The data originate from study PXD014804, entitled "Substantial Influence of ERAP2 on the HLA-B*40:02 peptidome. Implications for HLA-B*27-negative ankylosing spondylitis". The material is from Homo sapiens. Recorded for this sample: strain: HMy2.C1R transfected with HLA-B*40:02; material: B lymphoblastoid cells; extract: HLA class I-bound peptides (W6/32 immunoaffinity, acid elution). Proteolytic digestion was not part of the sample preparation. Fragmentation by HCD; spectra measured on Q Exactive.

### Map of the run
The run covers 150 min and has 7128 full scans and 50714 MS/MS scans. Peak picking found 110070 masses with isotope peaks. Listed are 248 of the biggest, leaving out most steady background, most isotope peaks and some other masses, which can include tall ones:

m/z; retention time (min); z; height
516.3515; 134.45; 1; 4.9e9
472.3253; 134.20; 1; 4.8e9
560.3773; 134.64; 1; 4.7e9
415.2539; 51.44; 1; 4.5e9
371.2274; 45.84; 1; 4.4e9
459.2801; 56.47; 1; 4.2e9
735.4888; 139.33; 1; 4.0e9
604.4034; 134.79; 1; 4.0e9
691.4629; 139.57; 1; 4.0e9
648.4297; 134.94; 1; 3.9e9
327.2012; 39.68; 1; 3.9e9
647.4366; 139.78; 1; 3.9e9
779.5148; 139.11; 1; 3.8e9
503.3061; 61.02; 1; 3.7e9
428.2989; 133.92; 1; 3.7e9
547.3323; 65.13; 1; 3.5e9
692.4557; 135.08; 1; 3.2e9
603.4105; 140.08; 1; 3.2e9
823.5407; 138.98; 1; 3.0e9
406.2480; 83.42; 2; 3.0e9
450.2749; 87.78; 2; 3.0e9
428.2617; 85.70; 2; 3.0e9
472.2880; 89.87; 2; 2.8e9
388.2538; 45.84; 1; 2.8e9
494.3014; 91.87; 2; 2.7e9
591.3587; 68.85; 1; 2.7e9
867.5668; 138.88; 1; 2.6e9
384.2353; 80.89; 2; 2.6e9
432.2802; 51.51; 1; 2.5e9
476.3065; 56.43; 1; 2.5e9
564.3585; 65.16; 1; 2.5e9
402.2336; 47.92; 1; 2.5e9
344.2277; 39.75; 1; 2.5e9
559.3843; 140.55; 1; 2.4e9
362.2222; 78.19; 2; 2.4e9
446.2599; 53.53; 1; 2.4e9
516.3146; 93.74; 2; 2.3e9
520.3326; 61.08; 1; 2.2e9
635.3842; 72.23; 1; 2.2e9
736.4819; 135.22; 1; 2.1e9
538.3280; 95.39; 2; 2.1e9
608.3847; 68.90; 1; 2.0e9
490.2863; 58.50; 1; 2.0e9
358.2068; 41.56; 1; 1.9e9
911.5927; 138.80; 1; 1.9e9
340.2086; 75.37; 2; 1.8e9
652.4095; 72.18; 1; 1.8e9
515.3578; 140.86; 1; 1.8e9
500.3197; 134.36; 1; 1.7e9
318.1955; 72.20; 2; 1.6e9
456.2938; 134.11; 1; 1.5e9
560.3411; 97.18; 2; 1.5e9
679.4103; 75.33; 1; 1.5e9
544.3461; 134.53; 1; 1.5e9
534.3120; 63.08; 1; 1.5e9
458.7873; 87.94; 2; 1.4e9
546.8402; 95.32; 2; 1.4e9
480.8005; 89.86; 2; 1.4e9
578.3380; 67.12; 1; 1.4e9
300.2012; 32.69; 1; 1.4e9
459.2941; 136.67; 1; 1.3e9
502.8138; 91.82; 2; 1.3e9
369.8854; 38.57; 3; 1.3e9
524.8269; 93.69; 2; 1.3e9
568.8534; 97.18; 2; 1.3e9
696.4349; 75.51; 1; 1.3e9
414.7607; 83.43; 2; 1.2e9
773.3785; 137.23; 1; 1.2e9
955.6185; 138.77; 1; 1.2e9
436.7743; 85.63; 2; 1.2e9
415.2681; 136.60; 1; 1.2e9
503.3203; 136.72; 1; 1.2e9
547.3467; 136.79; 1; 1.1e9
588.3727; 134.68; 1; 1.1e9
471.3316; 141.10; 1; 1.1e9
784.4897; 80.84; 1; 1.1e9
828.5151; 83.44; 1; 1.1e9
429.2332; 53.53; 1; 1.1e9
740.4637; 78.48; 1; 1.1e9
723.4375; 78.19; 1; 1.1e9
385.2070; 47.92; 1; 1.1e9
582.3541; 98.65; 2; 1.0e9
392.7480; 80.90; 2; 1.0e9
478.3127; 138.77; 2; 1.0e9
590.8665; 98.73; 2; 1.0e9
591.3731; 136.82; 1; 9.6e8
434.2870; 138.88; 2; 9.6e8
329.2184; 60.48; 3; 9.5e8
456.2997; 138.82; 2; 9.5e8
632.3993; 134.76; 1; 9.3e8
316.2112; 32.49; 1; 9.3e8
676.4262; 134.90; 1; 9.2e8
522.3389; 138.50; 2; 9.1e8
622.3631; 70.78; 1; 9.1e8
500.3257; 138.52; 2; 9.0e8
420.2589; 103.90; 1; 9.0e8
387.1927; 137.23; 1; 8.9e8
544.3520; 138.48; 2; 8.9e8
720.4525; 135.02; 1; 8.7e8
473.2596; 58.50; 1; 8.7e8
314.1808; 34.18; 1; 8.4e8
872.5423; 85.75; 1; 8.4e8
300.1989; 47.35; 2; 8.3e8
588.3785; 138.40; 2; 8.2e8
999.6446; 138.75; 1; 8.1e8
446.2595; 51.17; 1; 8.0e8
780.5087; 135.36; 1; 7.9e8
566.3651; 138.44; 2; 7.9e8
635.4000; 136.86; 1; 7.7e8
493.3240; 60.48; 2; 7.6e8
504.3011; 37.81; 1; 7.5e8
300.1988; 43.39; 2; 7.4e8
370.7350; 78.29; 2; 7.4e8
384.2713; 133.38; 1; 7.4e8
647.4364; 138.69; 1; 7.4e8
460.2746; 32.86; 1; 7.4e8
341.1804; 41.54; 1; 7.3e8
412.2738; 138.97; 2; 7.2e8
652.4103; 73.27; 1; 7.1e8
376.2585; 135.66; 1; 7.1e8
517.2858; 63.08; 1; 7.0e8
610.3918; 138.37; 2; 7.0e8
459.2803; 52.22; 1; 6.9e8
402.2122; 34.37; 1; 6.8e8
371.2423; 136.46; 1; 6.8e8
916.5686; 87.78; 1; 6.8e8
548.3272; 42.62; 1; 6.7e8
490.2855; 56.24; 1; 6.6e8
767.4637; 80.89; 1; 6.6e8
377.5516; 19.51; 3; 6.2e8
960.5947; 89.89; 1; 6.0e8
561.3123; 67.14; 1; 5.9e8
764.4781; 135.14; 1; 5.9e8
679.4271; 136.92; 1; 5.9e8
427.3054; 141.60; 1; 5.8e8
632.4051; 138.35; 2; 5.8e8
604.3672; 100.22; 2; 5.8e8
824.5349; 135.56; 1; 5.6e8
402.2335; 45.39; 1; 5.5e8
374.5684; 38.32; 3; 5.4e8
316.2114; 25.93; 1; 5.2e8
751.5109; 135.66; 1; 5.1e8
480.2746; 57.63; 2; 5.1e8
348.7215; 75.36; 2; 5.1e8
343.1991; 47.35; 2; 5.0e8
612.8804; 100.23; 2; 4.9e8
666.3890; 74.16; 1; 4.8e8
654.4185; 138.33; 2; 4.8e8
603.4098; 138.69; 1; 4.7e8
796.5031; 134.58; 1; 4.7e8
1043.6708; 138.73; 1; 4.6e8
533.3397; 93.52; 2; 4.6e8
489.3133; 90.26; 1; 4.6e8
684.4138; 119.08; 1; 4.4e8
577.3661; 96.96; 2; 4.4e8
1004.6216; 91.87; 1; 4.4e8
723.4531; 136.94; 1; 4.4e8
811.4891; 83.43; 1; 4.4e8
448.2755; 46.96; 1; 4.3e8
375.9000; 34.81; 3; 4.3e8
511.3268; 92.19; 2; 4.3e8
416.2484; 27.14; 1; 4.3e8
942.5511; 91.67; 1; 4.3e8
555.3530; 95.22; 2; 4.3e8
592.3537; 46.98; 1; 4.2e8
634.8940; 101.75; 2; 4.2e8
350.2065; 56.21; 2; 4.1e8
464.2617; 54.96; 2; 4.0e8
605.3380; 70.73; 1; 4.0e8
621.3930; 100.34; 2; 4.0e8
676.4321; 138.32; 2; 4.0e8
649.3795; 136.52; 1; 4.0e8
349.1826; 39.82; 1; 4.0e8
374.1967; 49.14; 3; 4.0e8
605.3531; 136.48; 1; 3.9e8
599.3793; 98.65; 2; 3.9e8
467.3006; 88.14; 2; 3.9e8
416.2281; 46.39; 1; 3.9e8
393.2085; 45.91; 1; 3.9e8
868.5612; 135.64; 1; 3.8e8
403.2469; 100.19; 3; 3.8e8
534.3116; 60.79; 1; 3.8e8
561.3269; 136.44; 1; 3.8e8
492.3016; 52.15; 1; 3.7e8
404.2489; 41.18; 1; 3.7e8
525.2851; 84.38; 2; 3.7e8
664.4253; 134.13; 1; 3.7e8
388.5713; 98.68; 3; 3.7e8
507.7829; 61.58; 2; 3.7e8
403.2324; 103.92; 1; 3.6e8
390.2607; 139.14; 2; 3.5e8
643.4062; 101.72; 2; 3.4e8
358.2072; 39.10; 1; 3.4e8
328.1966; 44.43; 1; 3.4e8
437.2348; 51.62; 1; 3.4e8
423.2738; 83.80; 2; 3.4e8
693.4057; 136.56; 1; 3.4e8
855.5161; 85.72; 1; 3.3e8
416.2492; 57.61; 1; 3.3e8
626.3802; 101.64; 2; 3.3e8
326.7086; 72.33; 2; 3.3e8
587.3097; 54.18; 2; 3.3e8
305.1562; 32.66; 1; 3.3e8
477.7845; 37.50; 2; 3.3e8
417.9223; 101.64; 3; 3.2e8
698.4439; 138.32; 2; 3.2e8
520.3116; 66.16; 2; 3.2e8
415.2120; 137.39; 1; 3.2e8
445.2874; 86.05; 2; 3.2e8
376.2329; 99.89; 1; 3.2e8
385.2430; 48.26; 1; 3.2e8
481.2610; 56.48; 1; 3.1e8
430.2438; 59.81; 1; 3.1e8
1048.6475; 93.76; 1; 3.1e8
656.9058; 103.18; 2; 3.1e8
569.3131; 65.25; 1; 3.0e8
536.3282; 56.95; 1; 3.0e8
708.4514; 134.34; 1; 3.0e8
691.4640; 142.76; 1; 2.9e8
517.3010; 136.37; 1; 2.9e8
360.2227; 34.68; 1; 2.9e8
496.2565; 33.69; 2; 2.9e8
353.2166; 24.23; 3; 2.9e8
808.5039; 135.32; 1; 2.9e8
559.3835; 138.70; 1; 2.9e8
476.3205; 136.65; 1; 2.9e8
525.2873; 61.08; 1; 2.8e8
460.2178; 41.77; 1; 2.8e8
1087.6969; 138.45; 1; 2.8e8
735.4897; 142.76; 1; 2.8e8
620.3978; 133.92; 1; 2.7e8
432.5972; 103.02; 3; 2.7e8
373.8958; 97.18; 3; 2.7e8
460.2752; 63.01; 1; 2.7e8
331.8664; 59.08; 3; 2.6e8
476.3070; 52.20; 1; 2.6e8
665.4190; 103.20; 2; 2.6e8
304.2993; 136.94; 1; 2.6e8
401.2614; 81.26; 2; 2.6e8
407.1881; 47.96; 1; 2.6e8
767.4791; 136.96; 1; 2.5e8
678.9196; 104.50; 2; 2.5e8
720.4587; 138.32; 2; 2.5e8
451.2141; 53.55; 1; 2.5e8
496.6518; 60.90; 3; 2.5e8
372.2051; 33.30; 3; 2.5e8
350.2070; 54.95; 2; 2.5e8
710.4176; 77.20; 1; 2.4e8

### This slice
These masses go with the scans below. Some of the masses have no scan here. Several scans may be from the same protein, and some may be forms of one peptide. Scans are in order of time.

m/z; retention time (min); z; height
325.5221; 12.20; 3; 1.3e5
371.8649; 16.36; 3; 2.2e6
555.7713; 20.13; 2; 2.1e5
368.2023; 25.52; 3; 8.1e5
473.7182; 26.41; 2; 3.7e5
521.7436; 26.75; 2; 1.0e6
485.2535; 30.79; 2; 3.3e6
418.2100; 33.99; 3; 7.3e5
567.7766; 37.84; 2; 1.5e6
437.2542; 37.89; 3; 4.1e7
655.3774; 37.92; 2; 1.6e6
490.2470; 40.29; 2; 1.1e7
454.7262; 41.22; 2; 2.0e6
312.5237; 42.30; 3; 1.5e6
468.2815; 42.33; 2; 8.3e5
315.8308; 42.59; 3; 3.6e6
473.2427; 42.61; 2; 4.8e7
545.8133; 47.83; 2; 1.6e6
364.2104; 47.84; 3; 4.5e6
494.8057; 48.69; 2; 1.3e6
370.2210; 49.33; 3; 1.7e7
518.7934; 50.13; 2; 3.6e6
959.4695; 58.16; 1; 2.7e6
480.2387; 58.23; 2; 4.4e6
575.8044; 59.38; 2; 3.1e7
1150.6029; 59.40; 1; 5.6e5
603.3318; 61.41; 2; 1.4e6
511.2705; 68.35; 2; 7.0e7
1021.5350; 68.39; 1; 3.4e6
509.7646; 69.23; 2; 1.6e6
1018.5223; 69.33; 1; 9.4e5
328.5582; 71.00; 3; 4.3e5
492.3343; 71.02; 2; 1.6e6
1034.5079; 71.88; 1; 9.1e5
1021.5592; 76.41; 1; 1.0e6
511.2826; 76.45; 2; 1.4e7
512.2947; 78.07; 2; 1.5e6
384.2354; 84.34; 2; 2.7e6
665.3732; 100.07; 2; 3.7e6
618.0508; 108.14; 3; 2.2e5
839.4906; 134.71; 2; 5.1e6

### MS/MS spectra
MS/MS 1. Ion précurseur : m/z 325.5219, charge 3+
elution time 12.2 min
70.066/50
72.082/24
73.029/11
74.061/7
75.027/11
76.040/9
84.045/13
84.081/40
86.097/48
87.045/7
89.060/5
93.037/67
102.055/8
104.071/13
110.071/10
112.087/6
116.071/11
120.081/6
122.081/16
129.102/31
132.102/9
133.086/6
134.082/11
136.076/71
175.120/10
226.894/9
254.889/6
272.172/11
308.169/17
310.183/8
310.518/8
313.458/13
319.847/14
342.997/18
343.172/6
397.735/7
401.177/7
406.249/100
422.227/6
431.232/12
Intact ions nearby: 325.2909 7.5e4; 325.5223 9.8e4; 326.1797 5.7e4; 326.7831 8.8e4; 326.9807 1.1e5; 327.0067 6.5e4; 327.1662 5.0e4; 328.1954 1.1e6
ID: unassigned

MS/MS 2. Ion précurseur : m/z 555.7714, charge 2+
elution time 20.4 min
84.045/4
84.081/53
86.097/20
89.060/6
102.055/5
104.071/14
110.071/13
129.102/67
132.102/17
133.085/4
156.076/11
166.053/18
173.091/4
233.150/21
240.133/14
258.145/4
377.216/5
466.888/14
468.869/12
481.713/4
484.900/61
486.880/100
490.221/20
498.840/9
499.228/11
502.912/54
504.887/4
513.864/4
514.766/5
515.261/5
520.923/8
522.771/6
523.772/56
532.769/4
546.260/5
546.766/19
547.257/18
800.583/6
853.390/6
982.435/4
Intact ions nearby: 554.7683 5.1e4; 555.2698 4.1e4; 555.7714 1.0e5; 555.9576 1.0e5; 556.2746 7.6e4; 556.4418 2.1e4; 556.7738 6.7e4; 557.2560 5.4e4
ID: KEESM[Oxidation]KETL (99%)
Fragment annotation:
132.102	y1 +L
233.150	y2 +T
853.390	y7
982.435	y8 +E
258.145	b2 +KE
490.221	b8²⁺
240.133	b2-H2O
481.713	b8-NH3²⁺
523.772	precursor-CH4SO²⁺
546.766	precursor-H2O²⁺
547.257	precursor-NH3²⁺
84.045	Imm-E-H2O
84.081	Imm-K-NH3
86.097	Imm-L/I
102.055	Imm-E

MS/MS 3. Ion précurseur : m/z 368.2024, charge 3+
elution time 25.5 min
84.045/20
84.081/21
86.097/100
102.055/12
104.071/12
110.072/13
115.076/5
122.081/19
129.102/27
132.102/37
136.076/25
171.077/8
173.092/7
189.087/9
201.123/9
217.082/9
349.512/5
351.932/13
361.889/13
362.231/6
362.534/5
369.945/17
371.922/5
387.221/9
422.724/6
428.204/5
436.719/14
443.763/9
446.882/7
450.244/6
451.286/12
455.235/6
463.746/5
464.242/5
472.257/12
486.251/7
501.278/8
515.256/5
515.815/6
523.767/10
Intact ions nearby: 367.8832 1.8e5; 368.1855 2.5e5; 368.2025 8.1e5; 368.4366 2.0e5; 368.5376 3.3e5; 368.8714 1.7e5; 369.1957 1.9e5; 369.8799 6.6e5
ID: TDITM[Oxidation]KHKL (80%)
Fragment annotation:
132.102	y1 +L
387.221	y6²⁺
443.763	y7²⁺ +I
501.278	y8²⁺ +D
217.082	b2 +TD
486.251	b8²⁺
189.087	a2
84.081	Imm-K-NH3
86.097	Imm-L/I
110.072	Imm-H

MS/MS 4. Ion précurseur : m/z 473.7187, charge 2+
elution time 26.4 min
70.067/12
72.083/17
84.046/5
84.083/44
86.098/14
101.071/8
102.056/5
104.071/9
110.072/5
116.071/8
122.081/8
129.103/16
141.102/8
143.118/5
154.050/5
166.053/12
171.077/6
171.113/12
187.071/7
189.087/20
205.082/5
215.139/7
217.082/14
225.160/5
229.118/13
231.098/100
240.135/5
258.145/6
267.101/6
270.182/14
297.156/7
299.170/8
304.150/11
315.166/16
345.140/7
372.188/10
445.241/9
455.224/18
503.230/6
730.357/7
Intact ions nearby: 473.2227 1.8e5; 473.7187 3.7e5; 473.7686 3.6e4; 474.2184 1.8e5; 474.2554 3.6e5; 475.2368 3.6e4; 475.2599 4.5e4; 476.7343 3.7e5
ID: SEQVHVTM[Oxidation] (99%)
Fragment annotation:
166.053	y1 +M[Oxidation]
267.101	y2 +T
503.230	y4 +HV
730.357	y6 +QV
217.082	b2 +SE
345.140	b3 +Q
189.087	a2
72.083	Imm-V
101.071	Imm-Q
102.056	Imm-E
110.072	Imm-H

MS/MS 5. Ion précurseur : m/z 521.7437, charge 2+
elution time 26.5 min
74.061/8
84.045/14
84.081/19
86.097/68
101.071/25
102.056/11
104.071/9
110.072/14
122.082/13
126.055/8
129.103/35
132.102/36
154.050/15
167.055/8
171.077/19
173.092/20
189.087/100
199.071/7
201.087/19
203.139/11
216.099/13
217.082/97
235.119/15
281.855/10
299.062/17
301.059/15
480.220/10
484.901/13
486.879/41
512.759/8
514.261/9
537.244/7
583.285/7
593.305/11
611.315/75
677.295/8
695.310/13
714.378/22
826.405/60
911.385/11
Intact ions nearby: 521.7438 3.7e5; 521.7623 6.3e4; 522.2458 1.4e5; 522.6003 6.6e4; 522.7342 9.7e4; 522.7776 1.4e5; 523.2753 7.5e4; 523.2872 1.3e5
ID: SESQPHSSAL (99%)
Fragment annotation:
132.102	y1 +L
203.139	y2 +A
514.261	y5 +HSS
611.315	y6 +P
826.405	y8 +SQ
217.082	b2 +SE
911.385	b9
593.305	y6-H2O
199.071	b2-H2O
189.087	a2
216.099	int. SQ
235.119	int. PH
480.220	int. PHSSA
84.045	Imm-E-H2O
86.097	Imm-L/I
101.071	Imm-Q
102.056	Imm-E
110.072	Imm-H

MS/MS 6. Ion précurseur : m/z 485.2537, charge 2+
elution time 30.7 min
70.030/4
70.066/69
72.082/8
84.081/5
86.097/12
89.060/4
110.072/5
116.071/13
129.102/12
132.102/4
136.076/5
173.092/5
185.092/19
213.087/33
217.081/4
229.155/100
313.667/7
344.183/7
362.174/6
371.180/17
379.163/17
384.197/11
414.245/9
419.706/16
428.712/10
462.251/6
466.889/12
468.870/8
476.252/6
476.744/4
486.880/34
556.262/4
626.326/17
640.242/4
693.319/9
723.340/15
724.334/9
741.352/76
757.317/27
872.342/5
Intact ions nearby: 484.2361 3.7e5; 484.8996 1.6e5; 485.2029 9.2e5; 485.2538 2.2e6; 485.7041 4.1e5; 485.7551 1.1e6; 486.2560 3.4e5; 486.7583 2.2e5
ID: REKPDDPL (98%)
Fragment annotation:
132.102	y1 +L
229.155	y2 +P
344.183	y3 +D
556.262	y5 +PD
414.245	b3 +REK
626.326	b5 +PD
313.667	b5²⁺
741.352	b6 +D
371.180	b6²⁺
419.706	b7²⁺ +P
723.340	b6-H2O
362.174	b6-H2O²⁺
476.252	precursor-H2O²⁺
476.744	precursor-NH3²⁺
185.092	int. PD-CO
213.087	int. PD
70.066	Imm-P
84.081	Imm-K-NH3
86.097	Imm-L/I

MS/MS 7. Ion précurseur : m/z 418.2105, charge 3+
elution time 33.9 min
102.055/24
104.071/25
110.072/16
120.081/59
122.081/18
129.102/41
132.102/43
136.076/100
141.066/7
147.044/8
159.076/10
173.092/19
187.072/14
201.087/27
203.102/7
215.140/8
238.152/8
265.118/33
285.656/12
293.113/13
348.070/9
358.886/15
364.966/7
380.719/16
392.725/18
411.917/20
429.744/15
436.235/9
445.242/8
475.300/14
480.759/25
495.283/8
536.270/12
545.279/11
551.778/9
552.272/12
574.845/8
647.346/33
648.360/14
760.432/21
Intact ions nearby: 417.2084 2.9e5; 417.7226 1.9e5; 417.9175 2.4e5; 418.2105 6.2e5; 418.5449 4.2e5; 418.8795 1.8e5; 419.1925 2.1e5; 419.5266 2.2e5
ID: YEAELGDARKT (99%)
Fragment annotation:
475.300	y4
238.152	y4²⁺
647.346	y6 +GD
760.432	y7 +L
380.719	y7²⁺
445.242	y8²⁺ +E
480.759	y9²⁺ +A
545.279	y10²⁺ +E
293.113	b2 +YE
102.055	y1-H2O
436.235	y8-H2O²⁺
536.270	y10-H2O²⁺
265.118	a2
159.076	int. DA-CO
173.092	int. EA-CO
187.072	int. DA
201.087	int. EA
136.076	Imm-Y

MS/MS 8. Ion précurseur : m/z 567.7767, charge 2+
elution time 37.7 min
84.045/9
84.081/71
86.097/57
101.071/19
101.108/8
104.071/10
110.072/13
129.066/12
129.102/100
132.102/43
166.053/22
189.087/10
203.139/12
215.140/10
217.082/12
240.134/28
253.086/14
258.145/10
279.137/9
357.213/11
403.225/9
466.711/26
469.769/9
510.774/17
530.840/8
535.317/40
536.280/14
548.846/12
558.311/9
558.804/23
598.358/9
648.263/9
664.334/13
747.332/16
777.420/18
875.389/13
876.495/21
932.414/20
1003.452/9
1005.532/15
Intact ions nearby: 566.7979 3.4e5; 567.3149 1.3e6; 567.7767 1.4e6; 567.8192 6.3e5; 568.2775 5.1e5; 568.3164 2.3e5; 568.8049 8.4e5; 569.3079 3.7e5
ID: KEM[Oxidation]QDVQGAL (99%)
Fragment annotation:
132.102	y1 +L
203.139	y2 +A
258.145	b2 +KE
648.263	b5 +M[Oxidation]QD
747.332	b6 +V
875.389	b7 +Q
932.414	b8 +G
466.711	b8²⁺
1003.452	b9 +A
240.134	b2-H2O
101.108	a1
84.045	Imm-E-H2O
84.081	Imm-K-NH3
86.097	Imm-L/I
101.071	Imm-Q
Looks chimeric with: KEVLQKEM[Oxidation]L [z=2] - y2 279.137, b3 357.213, b5 598.358, y5 664.334, y6 777.420, y8 1005.532

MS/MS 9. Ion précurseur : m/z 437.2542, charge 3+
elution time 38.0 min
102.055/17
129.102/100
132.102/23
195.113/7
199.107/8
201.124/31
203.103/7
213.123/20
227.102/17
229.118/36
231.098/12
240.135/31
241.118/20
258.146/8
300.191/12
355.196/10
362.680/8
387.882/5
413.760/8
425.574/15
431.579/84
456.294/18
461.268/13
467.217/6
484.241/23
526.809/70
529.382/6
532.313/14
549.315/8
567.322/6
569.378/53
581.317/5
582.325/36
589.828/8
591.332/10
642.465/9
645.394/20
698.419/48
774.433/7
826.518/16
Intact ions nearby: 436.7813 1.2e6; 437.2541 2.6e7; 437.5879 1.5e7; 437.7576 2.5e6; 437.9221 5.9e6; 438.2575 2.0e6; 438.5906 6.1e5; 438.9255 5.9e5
ID: KEPEKEIRPAL (99%)
Fragment annotation:
132.102	y1 +L
300.191	y3 +PA
456.294	y4 +R
569.378	y5 +I
698.419	y6 +E
826.518	y7 +K
413.760	y7²⁺
526.809	y9²⁺ +PE
591.332	y10²⁺ +E
258.146	b2 +KE
355.196	b3 +P
484.241	b4 +E
589.828	b10²⁺
582.325	y10-H2O²⁺
240.135	b2-H2O
241.118	b2-NH3
467.217	b4-NH3
362.680	b6-NH3²⁺
581.317	b10-NH3²⁺
431.579	precursor-NH3³⁺
199.107	int. EP-CO
227.102	int. EP
102.055	Imm-E

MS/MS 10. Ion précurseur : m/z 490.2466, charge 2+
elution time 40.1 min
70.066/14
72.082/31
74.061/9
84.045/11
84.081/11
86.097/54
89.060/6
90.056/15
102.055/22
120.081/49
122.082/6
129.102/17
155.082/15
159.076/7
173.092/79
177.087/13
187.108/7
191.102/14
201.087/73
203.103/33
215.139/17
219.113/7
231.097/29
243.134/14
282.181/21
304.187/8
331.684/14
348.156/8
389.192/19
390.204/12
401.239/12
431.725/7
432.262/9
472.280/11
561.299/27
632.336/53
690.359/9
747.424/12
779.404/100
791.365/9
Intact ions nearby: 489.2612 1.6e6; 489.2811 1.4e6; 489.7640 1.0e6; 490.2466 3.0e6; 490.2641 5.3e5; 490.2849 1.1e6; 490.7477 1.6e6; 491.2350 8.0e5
ID: AEFAERSVA (99%)
Fragment annotation:
90.056	y1 +A
561.299	y5
632.336	y6 +A
779.404	y7 +F
390.204	y7²⁺
201.087	b2 +AE
348.156	b3 +F
791.365	b7
173.092	a2
187.108	int. SV
219.113	int. FA
72.082	Imm-V
84.045	Imm-E-H2O
102.055	Imm-E
120.081	Imm-F

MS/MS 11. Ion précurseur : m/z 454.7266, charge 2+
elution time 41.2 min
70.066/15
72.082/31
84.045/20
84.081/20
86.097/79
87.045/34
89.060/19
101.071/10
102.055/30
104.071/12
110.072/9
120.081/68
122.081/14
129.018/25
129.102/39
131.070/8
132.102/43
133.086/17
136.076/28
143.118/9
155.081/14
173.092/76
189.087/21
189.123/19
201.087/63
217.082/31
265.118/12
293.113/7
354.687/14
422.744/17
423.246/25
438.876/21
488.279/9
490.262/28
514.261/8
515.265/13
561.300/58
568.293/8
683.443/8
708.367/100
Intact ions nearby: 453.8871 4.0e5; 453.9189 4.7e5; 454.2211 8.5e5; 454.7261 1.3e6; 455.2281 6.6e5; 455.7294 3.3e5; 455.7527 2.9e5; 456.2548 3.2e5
Compared with scan 10, this peptide measures about 71.04 Da lighter. Recurring here: scan 10's b2. Moved by the same mass, divided by the ion's charge: scan 10's y5 to 490.262 (y4 here), y6 to 561.300 (y5 here), y7 to 708.367 (y6 here), y7²⁺ to 354.687 (y6²⁺ here).
ID: AEFAERSV (90%)
Fragment annotation:
490.262	y4
561.300	y5 +A
708.367	y6 +F
354.687	y6²⁺
201.087	b2 +AE
173.092	a2
72.082	Imm-V
84.045	Imm-E-H2O
102.055	Imm-E
120.081	Imm-F

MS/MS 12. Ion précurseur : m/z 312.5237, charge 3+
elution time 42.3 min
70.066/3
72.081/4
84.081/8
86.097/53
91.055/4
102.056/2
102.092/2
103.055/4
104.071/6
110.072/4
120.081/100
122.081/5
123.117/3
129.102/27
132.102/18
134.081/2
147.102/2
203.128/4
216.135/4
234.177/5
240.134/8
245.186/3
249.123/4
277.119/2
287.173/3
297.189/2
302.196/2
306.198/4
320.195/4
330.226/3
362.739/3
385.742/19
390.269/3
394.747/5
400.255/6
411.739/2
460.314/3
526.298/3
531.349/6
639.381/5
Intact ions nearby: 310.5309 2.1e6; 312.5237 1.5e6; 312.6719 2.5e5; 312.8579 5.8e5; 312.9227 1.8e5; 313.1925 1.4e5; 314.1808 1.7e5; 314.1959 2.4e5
ID: FEKASKIL (99%)
Fragment annotation:
132.102	y1 +L
245.186	y2 +I
460.314	y4 +SK
531.349	y5 +A
330.226	y6²⁺ +K
394.747	y7²⁺ +E
277.119	b2 +FE
385.742	y7-H2O²⁺
249.123	a2
216.135	int. SK
287.173	int. KAS
400.255	int. ASKI
84.081	Imm-K-NH3
86.097	Imm-L/I
102.056	Imm-E
120.081	Imm-F

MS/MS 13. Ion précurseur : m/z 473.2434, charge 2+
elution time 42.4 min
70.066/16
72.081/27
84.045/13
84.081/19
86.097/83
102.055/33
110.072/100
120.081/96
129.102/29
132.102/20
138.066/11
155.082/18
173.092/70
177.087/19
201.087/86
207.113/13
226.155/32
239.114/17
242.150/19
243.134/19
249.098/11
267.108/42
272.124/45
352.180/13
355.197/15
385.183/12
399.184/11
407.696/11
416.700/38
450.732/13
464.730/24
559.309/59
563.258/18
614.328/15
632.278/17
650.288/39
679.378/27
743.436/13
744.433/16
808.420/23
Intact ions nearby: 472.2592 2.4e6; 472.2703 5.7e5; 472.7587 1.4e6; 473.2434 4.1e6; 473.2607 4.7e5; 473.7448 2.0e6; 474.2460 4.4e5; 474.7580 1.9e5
ID: HEGKSFQL (90%)
Fragment annotation:
132.102	y1 +L
679.378	y6
808.420	y7 +E
267.108	b2 +HE
407.696	b7²⁺
242.150	y2-H2O
243.134	y2-NH3
249.098	b2-H2O
399.184	b7-NH3²⁺
239.114	a2
464.730	precursor-NH3²⁺
84.045	Imm-E-H2O
84.081	Imm-K-NH3
86.097	Imm-L/I
102.055	Imm-E
110.072	Imm-H
120.081	Imm-F

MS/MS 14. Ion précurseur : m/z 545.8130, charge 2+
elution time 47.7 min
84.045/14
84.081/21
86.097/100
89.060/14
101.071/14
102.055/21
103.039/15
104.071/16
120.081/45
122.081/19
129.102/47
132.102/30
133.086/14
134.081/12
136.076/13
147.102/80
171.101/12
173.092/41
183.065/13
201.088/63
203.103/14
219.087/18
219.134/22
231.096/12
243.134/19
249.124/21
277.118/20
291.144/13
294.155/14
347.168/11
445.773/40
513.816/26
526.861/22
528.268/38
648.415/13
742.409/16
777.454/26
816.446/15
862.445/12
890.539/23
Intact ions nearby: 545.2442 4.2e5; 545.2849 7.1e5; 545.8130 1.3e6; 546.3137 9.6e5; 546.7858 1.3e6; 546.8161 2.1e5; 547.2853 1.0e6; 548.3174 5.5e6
ID: AEIEIM[Oxidation]KKL (99%)
Fragment annotation:
132.102	y1 +L
648.415	y5
777.454	y6 +E
890.539	y7 +I
445.773	y7²⁺
201.088	b2 +AE
173.092	a2
513.816	precursor-CH4SO²⁺
84.045	Imm-E-H2O
84.081	Imm-K-NH3
86.097	Imm-L/I
102.055	Imm-E

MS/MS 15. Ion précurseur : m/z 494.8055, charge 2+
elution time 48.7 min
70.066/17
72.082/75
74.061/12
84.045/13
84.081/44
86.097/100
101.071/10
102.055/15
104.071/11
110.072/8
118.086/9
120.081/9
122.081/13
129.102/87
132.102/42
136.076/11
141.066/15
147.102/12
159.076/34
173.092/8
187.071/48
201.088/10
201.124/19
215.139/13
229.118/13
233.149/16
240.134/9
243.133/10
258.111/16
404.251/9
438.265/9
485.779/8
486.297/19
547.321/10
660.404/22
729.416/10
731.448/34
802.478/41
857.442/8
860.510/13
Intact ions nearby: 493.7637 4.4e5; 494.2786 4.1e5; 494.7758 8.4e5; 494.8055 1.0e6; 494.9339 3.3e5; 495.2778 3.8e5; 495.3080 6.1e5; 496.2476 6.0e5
ID: KELTIGSKL (99%)
Fragment annotation:
132.102	y1 +L
404.251	y4 +GSK
860.510	y8
729.416	b7
240.134	b2-H2O
486.297	precursor-NH3²⁺
74.061	Imm-T
84.045	Imm-E-H2O
84.081	Imm-K-NH3
86.097	Imm-L/I
102.055	Imm-E

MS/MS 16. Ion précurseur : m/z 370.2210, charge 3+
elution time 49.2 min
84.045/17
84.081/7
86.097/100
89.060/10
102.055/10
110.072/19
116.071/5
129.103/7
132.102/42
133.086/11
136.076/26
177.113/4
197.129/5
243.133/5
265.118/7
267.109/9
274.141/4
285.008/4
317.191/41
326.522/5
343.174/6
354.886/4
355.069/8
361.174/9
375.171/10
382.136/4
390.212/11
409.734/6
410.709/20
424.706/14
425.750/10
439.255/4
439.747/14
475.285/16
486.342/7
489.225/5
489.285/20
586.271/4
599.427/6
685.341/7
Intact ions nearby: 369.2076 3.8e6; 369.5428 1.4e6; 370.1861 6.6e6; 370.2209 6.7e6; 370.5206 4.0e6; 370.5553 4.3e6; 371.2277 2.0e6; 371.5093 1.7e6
ID: HEDKIRVVL (98%)
Fragment annotation:
132.102	y1 +L
486.342	y4 +RVV
599.427	y5 +I
267.109	b2 +HE
382.136	b3 +D
390.212	b6²⁺ +KIR
439.747	b7²⁺ +V
489.285	b8²⁺ +V
84.045	Imm-E-H2O
84.081	Imm-K-NH3
86.097	Imm-L/I
102.055	Imm-E
110.072	Imm-H

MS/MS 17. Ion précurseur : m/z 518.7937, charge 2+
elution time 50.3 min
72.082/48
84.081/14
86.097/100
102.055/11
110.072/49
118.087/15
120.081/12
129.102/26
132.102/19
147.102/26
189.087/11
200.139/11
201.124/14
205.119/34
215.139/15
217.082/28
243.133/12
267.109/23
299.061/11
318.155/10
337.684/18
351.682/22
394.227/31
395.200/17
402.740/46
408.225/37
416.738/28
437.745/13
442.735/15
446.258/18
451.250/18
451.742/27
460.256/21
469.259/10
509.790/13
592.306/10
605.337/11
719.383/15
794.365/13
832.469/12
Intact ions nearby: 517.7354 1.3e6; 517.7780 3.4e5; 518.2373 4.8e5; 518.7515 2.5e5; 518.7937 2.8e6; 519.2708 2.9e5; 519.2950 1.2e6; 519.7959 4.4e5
ID: HEKPLNLSV (95%)
Fragment annotation:
118.087	y1 +V
205.119	y2 +S
267.109	b2 +HE
395.200	b3 +K
605.337	b5 +PL
719.383	b6 +N
832.469	b7 +L
416.738	b7²⁺
460.256	b8²⁺ +S
351.682	b6-NH3²⁺
408.225	b7-NH3²⁺
451.250	b8-H2O²⁺
451.742	b8-NH3²⁺
509.790	precursor-H2O²⁺
201.124	int. LS
72.082	Imm-V
84.081	Imm-K-NH3
86.097	Imm-L/I
102.055	Imm-E
110.072	Imm-H

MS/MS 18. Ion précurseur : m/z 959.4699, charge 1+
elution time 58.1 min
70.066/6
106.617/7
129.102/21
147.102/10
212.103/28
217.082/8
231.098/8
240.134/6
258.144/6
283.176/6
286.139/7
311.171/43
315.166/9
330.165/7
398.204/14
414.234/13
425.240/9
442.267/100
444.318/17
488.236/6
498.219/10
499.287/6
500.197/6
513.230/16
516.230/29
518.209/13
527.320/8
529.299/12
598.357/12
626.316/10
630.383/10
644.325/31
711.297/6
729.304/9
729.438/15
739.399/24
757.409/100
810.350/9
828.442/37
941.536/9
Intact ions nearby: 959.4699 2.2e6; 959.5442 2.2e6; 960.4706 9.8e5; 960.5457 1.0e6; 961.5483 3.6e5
ID: SEVDSPNVL (99%)
Fragment annotation:
442.267	y4
529.299	y5 +S
644.325	y6 +D
217.082	b2 +SE
518.209	b5 +VDS
729.304	b7 +PN
425.240	y4-NH3
626.316	y6-H2O
500.197	b5-H2O
711.297	b7-H2O
311.171	int. PNV
398.204	int. SPNV
70.066	Imm-P
Looks chimeric with: TEVGEKIAL [z=1] - b2 231.098, b3 330.165, y4 444.318, b5 516.230, y6 630.383, b7 757.409, b8 828.442

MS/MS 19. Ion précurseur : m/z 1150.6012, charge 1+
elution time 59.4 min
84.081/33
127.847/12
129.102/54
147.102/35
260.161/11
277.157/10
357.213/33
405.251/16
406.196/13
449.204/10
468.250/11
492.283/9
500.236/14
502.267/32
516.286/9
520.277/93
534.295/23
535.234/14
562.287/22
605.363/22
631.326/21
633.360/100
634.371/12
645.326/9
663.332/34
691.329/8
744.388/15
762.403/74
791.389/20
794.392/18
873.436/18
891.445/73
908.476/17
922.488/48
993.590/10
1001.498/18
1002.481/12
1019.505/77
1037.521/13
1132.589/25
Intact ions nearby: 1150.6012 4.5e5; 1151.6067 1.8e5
ID: VEKYIEEQL (99%)
Fragment annotation:
260.161	y2 +QL
631.326	y5 +IEE
794.392	y6 +Y
922.488	y7 +K
357.213	b3 +VEK
520.277	b4 +Y
633.360	b5 +I
762.403	b6 +E
891.445	b7 +E
1019.505	b8 +Q
500.236	y4-H2O
502.267	b4-H2O
744.388	b6-H2O
873.436	b7-H2O
1001.498	b8-H2O
1002.481	b8-NH3
492.283	a4
605.363	a5
1132.589	precursor-H2O
277.157	int. YI
405.251	int. KYI
406.196	int. YIE
534.295	int. EKYI
84.081	Imm-K-NH3

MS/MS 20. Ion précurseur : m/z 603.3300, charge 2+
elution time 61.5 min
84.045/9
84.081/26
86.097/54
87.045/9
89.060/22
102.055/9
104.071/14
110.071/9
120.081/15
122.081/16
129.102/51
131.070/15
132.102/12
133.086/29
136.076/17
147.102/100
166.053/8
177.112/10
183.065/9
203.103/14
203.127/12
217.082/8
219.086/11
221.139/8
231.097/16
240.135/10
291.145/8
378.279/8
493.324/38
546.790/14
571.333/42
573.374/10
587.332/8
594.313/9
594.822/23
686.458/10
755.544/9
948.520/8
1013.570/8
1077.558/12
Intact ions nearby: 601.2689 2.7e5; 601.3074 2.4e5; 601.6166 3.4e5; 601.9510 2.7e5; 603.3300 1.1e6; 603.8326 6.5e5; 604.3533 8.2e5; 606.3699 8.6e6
ID: KEM[Oxidation]DLSVVRL (99%)
Fragment annotation:
132.102	y1 +L
573.374	y5
686.458	y6 +L
948.520	y8 +M[Oxidation]D
1077.558	y9 +E
1013.570	y9-CH4SO
240.135	b2-H2O
571.333	precursor-CH4SO²⁺
594.822	precursor-NH3²⁺
84.045	Imm-E-H2O
84.081	Imm-K-NH3
86.097	Imm-L/I
102.055	Imm-E

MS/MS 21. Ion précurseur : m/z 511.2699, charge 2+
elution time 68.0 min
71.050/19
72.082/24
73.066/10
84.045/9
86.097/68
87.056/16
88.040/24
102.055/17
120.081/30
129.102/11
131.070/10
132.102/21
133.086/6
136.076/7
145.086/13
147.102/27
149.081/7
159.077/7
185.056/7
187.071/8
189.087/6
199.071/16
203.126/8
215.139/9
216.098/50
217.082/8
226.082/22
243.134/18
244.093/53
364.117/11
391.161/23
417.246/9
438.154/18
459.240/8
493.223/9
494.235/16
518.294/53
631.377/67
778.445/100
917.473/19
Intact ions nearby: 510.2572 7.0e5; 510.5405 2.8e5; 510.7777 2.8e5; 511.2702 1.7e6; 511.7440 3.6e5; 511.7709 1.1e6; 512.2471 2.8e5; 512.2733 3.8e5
ID: NEFLTREL (99%)
Fragment annotation:
132.102	y1 +L
417.246	y3 +RE
518.294	y4 +T
631.377	y5 +L
778.445	y6 +F
244.093	b2 +NE
391.161	b3 +F
243.134	y2-H2O
226.082	b2-H2O
87.056	a1
216.098	a2
215.139	int. LT
84.045	Imm-E-H2O
86.097	Imm-L/I
102.055	Imm-E
120.081	Imm-F

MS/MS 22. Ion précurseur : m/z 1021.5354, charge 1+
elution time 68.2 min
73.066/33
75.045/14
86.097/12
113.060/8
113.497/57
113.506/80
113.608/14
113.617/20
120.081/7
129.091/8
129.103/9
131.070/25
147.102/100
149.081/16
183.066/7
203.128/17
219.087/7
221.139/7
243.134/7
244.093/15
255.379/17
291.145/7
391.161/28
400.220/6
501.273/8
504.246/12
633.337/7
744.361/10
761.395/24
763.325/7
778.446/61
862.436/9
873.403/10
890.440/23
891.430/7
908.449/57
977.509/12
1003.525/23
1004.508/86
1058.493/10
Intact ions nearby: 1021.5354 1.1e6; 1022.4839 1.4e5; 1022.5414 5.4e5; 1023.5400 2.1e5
Same neutral mass as scan 21, in a different charge state and at about the same time. Recurring here: scan 21's b2, b3 and y6.
ID: NEFLTREL (99%)
Fragment annotation:
778.446	y6
244.093	b2 +NE
391.161	b3 +F
504.246	b4 +L
761.395	b6 +TR
890.440	b7 +E
243.134	y2-H2O
744.361	b6-NH3
873.403	b7-NH3
862.436	a7
1003.525	precursor-H2O
1004.508	precursor-NH3
86.097	Imm-L/I
120.081	Imm-F

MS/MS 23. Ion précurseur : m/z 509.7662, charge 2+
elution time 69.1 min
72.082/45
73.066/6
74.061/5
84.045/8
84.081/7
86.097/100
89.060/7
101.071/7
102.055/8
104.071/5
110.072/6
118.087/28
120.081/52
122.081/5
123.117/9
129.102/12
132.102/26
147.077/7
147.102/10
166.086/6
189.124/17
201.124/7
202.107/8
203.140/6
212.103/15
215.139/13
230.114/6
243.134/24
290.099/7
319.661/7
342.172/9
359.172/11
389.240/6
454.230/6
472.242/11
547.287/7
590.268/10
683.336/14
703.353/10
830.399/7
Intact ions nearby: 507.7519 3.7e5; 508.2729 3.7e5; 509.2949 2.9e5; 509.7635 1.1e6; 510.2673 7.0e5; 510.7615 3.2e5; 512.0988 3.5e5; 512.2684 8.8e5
ID: IETQPNFAV (98%)
Fragment annotation:
118.087	y1 +V
189.124	y2 +A
547.287	y5 +PNF
243.134	b2 +IE
472.242	b4 +TQ
683.336	b6 +PN
830.399	b7 +F
454.230	b4-H2O
215.139	a2
212.103	int. PN
230.114	int. TQ
359.172	int. PNF
72.082	Imm-V
74.061	Imm-T
84.045	Imm-E-H2O
86.097	Imm-L/I
101.071	Imm-Q
102.055	Imm-E
120.081	Imm-F

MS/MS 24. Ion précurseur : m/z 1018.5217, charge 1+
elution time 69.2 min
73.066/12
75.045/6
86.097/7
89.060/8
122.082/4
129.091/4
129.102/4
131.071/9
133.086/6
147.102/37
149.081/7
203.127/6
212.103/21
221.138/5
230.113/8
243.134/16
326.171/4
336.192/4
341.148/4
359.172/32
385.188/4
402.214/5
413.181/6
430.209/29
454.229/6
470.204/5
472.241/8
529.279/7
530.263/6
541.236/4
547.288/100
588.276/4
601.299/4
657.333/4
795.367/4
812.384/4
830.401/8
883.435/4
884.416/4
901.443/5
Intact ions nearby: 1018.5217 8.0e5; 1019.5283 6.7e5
The same neutral mass as scan 23, in a different charge state and at about the same time. The peaks in common include scan 23's b2, b4, b7 and y5.
ID: IETQPNFAV (99%)
Fragment annotation:
336.192	y3 +FAV
547.288	y5 +PN
243.134	b2 +IE
472.241	b4 +TQ
830.401	b7 +PNF
901.443	b8 +A
530.263	y5-NH3
454.229	b4-H2O
883.435	b8-H2O
884.416	b8-NH3
212.103	int. PN
230.113	int. TQ
359.172	int. PNF
430.209	int. PNFA
86.097	Imm-L/I

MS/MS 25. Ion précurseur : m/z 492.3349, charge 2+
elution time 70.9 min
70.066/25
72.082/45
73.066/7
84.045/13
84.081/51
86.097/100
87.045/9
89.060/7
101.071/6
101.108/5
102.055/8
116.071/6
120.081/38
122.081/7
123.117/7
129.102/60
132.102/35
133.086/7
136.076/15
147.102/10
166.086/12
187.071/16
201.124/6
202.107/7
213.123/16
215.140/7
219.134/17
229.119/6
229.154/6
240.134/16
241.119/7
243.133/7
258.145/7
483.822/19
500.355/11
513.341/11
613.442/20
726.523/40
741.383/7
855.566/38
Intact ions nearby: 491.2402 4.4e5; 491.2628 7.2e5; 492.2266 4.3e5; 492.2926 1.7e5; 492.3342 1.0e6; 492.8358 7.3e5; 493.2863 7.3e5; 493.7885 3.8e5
ID: KEILLRVL (90%); or KEIVRILL (10%)
Fragment annotation for the first candidate:
132.102	y1 +L
500.355	y4 +LRV
613.442	y5 +L
726.523	y6 +I
855.566	y7 +E
258.145	b2 +KE
240.134	b2-H2O
241.119	b2-NH3
101.108	a1
483.822	precursor-NH3²⁺
215.140	int. EI-CO
243.133	int. EI
72.082	Imm-V
84.045	Imm-E-H2O
84.081	Imm-K-NH3
86.097	Imm-L/I
102.055	Imm-E

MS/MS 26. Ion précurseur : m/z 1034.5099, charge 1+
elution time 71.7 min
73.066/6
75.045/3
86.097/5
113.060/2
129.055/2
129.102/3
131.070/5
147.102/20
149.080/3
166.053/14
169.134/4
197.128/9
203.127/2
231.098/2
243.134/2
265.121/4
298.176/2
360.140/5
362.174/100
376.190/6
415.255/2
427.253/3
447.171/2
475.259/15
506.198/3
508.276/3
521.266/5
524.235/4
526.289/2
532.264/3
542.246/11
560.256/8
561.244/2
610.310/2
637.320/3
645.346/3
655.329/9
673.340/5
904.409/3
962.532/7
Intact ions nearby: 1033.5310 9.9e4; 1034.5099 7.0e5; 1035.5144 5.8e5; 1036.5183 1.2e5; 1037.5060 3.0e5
ID: TEESLLPVM[Oxidation] (99%)
Fragment annotation:
166.053	y1 +M[Oxidation]
265.121	y2 +V
362.174	y3 +P
475.259	y4 +L
231.098	b2 +TE
360.140	b3 +E
447.171	b4 +S
560.256	b5 +L
673.340	b6 +L
298.176	y3-CH4SO
542.246	b5-H2O
655.329	b6-H2O
532.264	a5
645.346	a6
169.134	int. PV-CO
197.128	int. PV
86.097	Imm-L/I

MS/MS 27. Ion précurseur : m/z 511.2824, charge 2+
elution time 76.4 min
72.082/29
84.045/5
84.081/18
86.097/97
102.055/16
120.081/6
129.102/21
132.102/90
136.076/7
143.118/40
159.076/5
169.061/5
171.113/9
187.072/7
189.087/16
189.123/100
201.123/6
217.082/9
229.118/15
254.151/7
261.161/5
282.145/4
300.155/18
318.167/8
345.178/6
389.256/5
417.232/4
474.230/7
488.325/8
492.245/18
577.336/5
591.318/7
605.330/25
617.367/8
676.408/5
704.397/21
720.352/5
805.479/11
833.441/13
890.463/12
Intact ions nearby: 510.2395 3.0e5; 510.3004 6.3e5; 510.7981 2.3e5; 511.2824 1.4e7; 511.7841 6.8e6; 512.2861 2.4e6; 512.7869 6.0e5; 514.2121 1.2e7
ID: SEKFIVEGL (99%)
Fragment annotation:
132.102	y1 +L
189.123	y2 +G
318.167	y3 +E
417.232	y4 +V
805.479	y7 +KFI
217.082	b2 +SE
345.178	b3 +K
492.245	b4 +F
605.330	b5 +I
704.397	b6 +V
833.441	b7 +E
890.463	b8 +G
171.113	y2-H2O
300.155	y3-H2O
474.230	b4-H2O
189.087	a2
577.336	a5
676.408	a6
159.076	int. EG-CO
169.061	int. EG-H2O
187.072	int. EG
201.123	int. VE-CO
229.118	int. VE
261.161	int. FI
389.256	int. KFI
488.325	int. KFIV
72.082	Imm-V
84.045	Imm-E-H2O
84.081	Imm-K-NH3
86.097	Imm-L/I
102.055	Imm-E
120.081	Imm-F

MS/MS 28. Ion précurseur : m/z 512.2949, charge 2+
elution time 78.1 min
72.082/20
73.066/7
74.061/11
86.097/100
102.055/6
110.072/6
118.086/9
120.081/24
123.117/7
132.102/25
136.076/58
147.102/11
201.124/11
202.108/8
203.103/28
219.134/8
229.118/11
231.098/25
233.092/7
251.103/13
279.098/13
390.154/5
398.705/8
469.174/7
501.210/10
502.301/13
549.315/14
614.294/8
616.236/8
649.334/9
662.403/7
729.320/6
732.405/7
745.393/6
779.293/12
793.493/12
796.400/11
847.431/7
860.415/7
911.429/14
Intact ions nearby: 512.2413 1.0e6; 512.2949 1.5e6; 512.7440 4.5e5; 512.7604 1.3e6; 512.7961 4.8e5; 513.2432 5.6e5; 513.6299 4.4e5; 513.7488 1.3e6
ID: TEAGALHVLL (60%)
Fragment annotation:
132.102	y1 +L
793.493	y8
231.098	b2 +TE
74.061	a1
203.103	a2
72.082	Imm-V
86.097	Imm-L/I
102.055	Imm-E
110.072	Imm-H

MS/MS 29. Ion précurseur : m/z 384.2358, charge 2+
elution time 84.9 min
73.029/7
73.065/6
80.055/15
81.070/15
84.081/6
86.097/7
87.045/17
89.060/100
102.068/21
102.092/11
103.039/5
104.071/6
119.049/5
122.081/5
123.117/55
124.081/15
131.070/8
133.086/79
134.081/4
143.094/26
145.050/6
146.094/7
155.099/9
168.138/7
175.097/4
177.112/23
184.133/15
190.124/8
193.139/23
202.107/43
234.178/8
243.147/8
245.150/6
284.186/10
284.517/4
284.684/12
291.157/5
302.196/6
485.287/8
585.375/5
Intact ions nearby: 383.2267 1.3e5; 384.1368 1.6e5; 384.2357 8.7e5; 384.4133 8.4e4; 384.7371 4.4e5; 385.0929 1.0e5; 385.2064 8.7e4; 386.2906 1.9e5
ID: unknown

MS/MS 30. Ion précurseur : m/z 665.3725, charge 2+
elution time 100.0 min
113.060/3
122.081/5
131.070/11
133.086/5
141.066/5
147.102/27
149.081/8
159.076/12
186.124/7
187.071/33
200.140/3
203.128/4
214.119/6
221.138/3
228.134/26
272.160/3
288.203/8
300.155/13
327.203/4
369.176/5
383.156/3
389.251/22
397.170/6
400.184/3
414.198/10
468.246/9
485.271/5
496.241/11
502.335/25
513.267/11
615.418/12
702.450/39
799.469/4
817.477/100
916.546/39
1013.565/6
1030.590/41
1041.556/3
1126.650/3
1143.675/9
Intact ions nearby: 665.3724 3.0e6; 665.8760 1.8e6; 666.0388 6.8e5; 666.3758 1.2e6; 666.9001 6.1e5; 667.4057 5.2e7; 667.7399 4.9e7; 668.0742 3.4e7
ID: GELNVDSLITRL (99%)
Fragment annotation:
288.203	y2 +RL
389.251	y3 +T
502.335	y4 +I
615.418	y5 +L
702.450	y6 +S
817.477	y7 +D
916.546	y8 +V
1030.590	y9 +N
1143.675	y10 +L
187.071	b2 +GE
300.155	b3 +L
414.198	b4 +N
513.267	b5 +V
799.469	y7-H2O
1013.565	y9-NH3
1126.650	y10-NH3
397.170	b4-NH3
496.241	b5-NH3
159.076	a2
272.160	a3
485.271	a5
186.124	int. NV-CO
200.140	int. LN-CO
214.119	int. NV
228.134	int. LN
327.203	int. LNV

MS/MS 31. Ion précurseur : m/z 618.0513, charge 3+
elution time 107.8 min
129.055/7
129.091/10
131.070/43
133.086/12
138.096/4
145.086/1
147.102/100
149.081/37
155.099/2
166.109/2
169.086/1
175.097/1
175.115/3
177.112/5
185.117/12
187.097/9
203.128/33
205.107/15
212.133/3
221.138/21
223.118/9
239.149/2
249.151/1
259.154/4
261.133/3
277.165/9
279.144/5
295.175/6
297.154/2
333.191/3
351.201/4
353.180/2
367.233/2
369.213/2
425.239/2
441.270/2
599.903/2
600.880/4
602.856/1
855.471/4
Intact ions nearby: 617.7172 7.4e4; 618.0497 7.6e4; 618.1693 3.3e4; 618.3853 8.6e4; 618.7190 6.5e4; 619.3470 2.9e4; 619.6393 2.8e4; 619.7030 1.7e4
ID: no peptide assigned

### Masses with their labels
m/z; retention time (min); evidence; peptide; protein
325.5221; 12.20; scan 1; unlabelled; -
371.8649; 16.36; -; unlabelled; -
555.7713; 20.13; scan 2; KEESM[Oxidation]KETL; DHRS4L1 (or a close relative)
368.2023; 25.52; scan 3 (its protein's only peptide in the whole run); TDITM[Oxidation]KHKL (uncertain); ABL1 (or a close relative), if the peptide is right (rests on one peptide)
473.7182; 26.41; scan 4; SEQVHVTM[Oxidation]; TOPORS
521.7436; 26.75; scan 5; SESQPHSSAL; AKIRIN1
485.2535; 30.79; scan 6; REKPDDPL; NDUFA11
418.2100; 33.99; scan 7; YEAELGDARKT; LMNA
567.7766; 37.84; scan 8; KEM[Oxidation]QDVQGAL; OGT
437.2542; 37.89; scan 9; KEPEKEIRPAL; GDI2
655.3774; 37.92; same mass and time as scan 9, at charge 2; KEPEKEIRPAL; GDI2
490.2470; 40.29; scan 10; AEFAERSVA; TPM2 (or a close relative)
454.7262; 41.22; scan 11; AEFAERSV; TPM2 (or a close relative)
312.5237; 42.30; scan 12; FEKASKIL; TERF2
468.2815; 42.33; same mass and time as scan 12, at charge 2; FEKASKIL; TERF2
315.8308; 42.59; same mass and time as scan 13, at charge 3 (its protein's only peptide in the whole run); HEGKSFQL; RASSF4 (rests on one peptide)
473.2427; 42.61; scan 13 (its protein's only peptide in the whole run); HEGKSFQL; RASSF4 (rests on one peptide)
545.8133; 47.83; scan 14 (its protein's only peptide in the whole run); AEIEIM[Oxidation]KKL; IGF2BP2 (rests on one peptide)
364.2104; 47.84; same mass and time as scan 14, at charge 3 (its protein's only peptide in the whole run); AEIEIM[Oxidation]KKL; IGF2BP2 (rests on one peptide)
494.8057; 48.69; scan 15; KELTIGSKL; S100A6
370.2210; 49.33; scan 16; HEDKIRVVL; EHD1 (or a close relative)
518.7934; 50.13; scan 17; HEKPLNLSV; ZNF217
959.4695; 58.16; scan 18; SEVDSPNVL; ZNF217
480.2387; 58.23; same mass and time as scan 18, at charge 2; SEVDSPNVL; ZNF217
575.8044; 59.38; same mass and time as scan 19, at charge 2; VEKYIEEQL; ARL2BP
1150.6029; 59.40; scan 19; VEKYIEEQL; ARL2BP
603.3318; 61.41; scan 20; KEM[Oxidation]DLSVVRL; NFKB1
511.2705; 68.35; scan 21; NEFLTREL; RPS3
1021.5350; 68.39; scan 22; NEFLTREL; RPS3
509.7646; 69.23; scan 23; IETQPNFAV; OGT
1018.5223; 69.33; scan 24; IETQPNFAV; OGT
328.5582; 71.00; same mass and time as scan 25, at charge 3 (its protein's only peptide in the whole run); KEILLRVL; ARMC10 (rests on one peptide)
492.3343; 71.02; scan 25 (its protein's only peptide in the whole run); KEILLRVL; ARMC10 (rests on one peptide)
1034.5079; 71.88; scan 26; TEESLLPVM[Oxidation]; CCNB1
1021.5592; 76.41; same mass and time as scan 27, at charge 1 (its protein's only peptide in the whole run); SEKFIVEGL; STRADA (rests on one peptide)
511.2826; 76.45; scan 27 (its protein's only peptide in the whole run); SEKFIVEGL; STRADA (rests on one peptide)
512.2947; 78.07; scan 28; TEAGALHVLL (uncertain); JAK3, if the peptide is right
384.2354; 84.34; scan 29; unlabelled; -
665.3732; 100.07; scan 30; GELNVDSLITRL; PPP1CB
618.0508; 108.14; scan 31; unlabelled; -
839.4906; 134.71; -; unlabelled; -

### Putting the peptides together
- Scans 8, 23 and 24: 2 peptides of UDP-N-acetylglucosamine--peptide N-acetylglucosaminyltransferase 110 kDa subunit (OGT, O15294). These scans cover residues 184-192 and 406-415 of its 1046 residues.
- Scans 10 and 11: 2 peptides of Tropomyosin beta chain (TPM2, P07951). These scans cover residues 239-247 of its 284 residues. Each could also come from a close relative.
- Scans 17 and 18: 2 peptides of Zinc finger protein 217 (ZNF217, O75362). These scans cover residues 683-691 and 976-984 of its 1048 residues.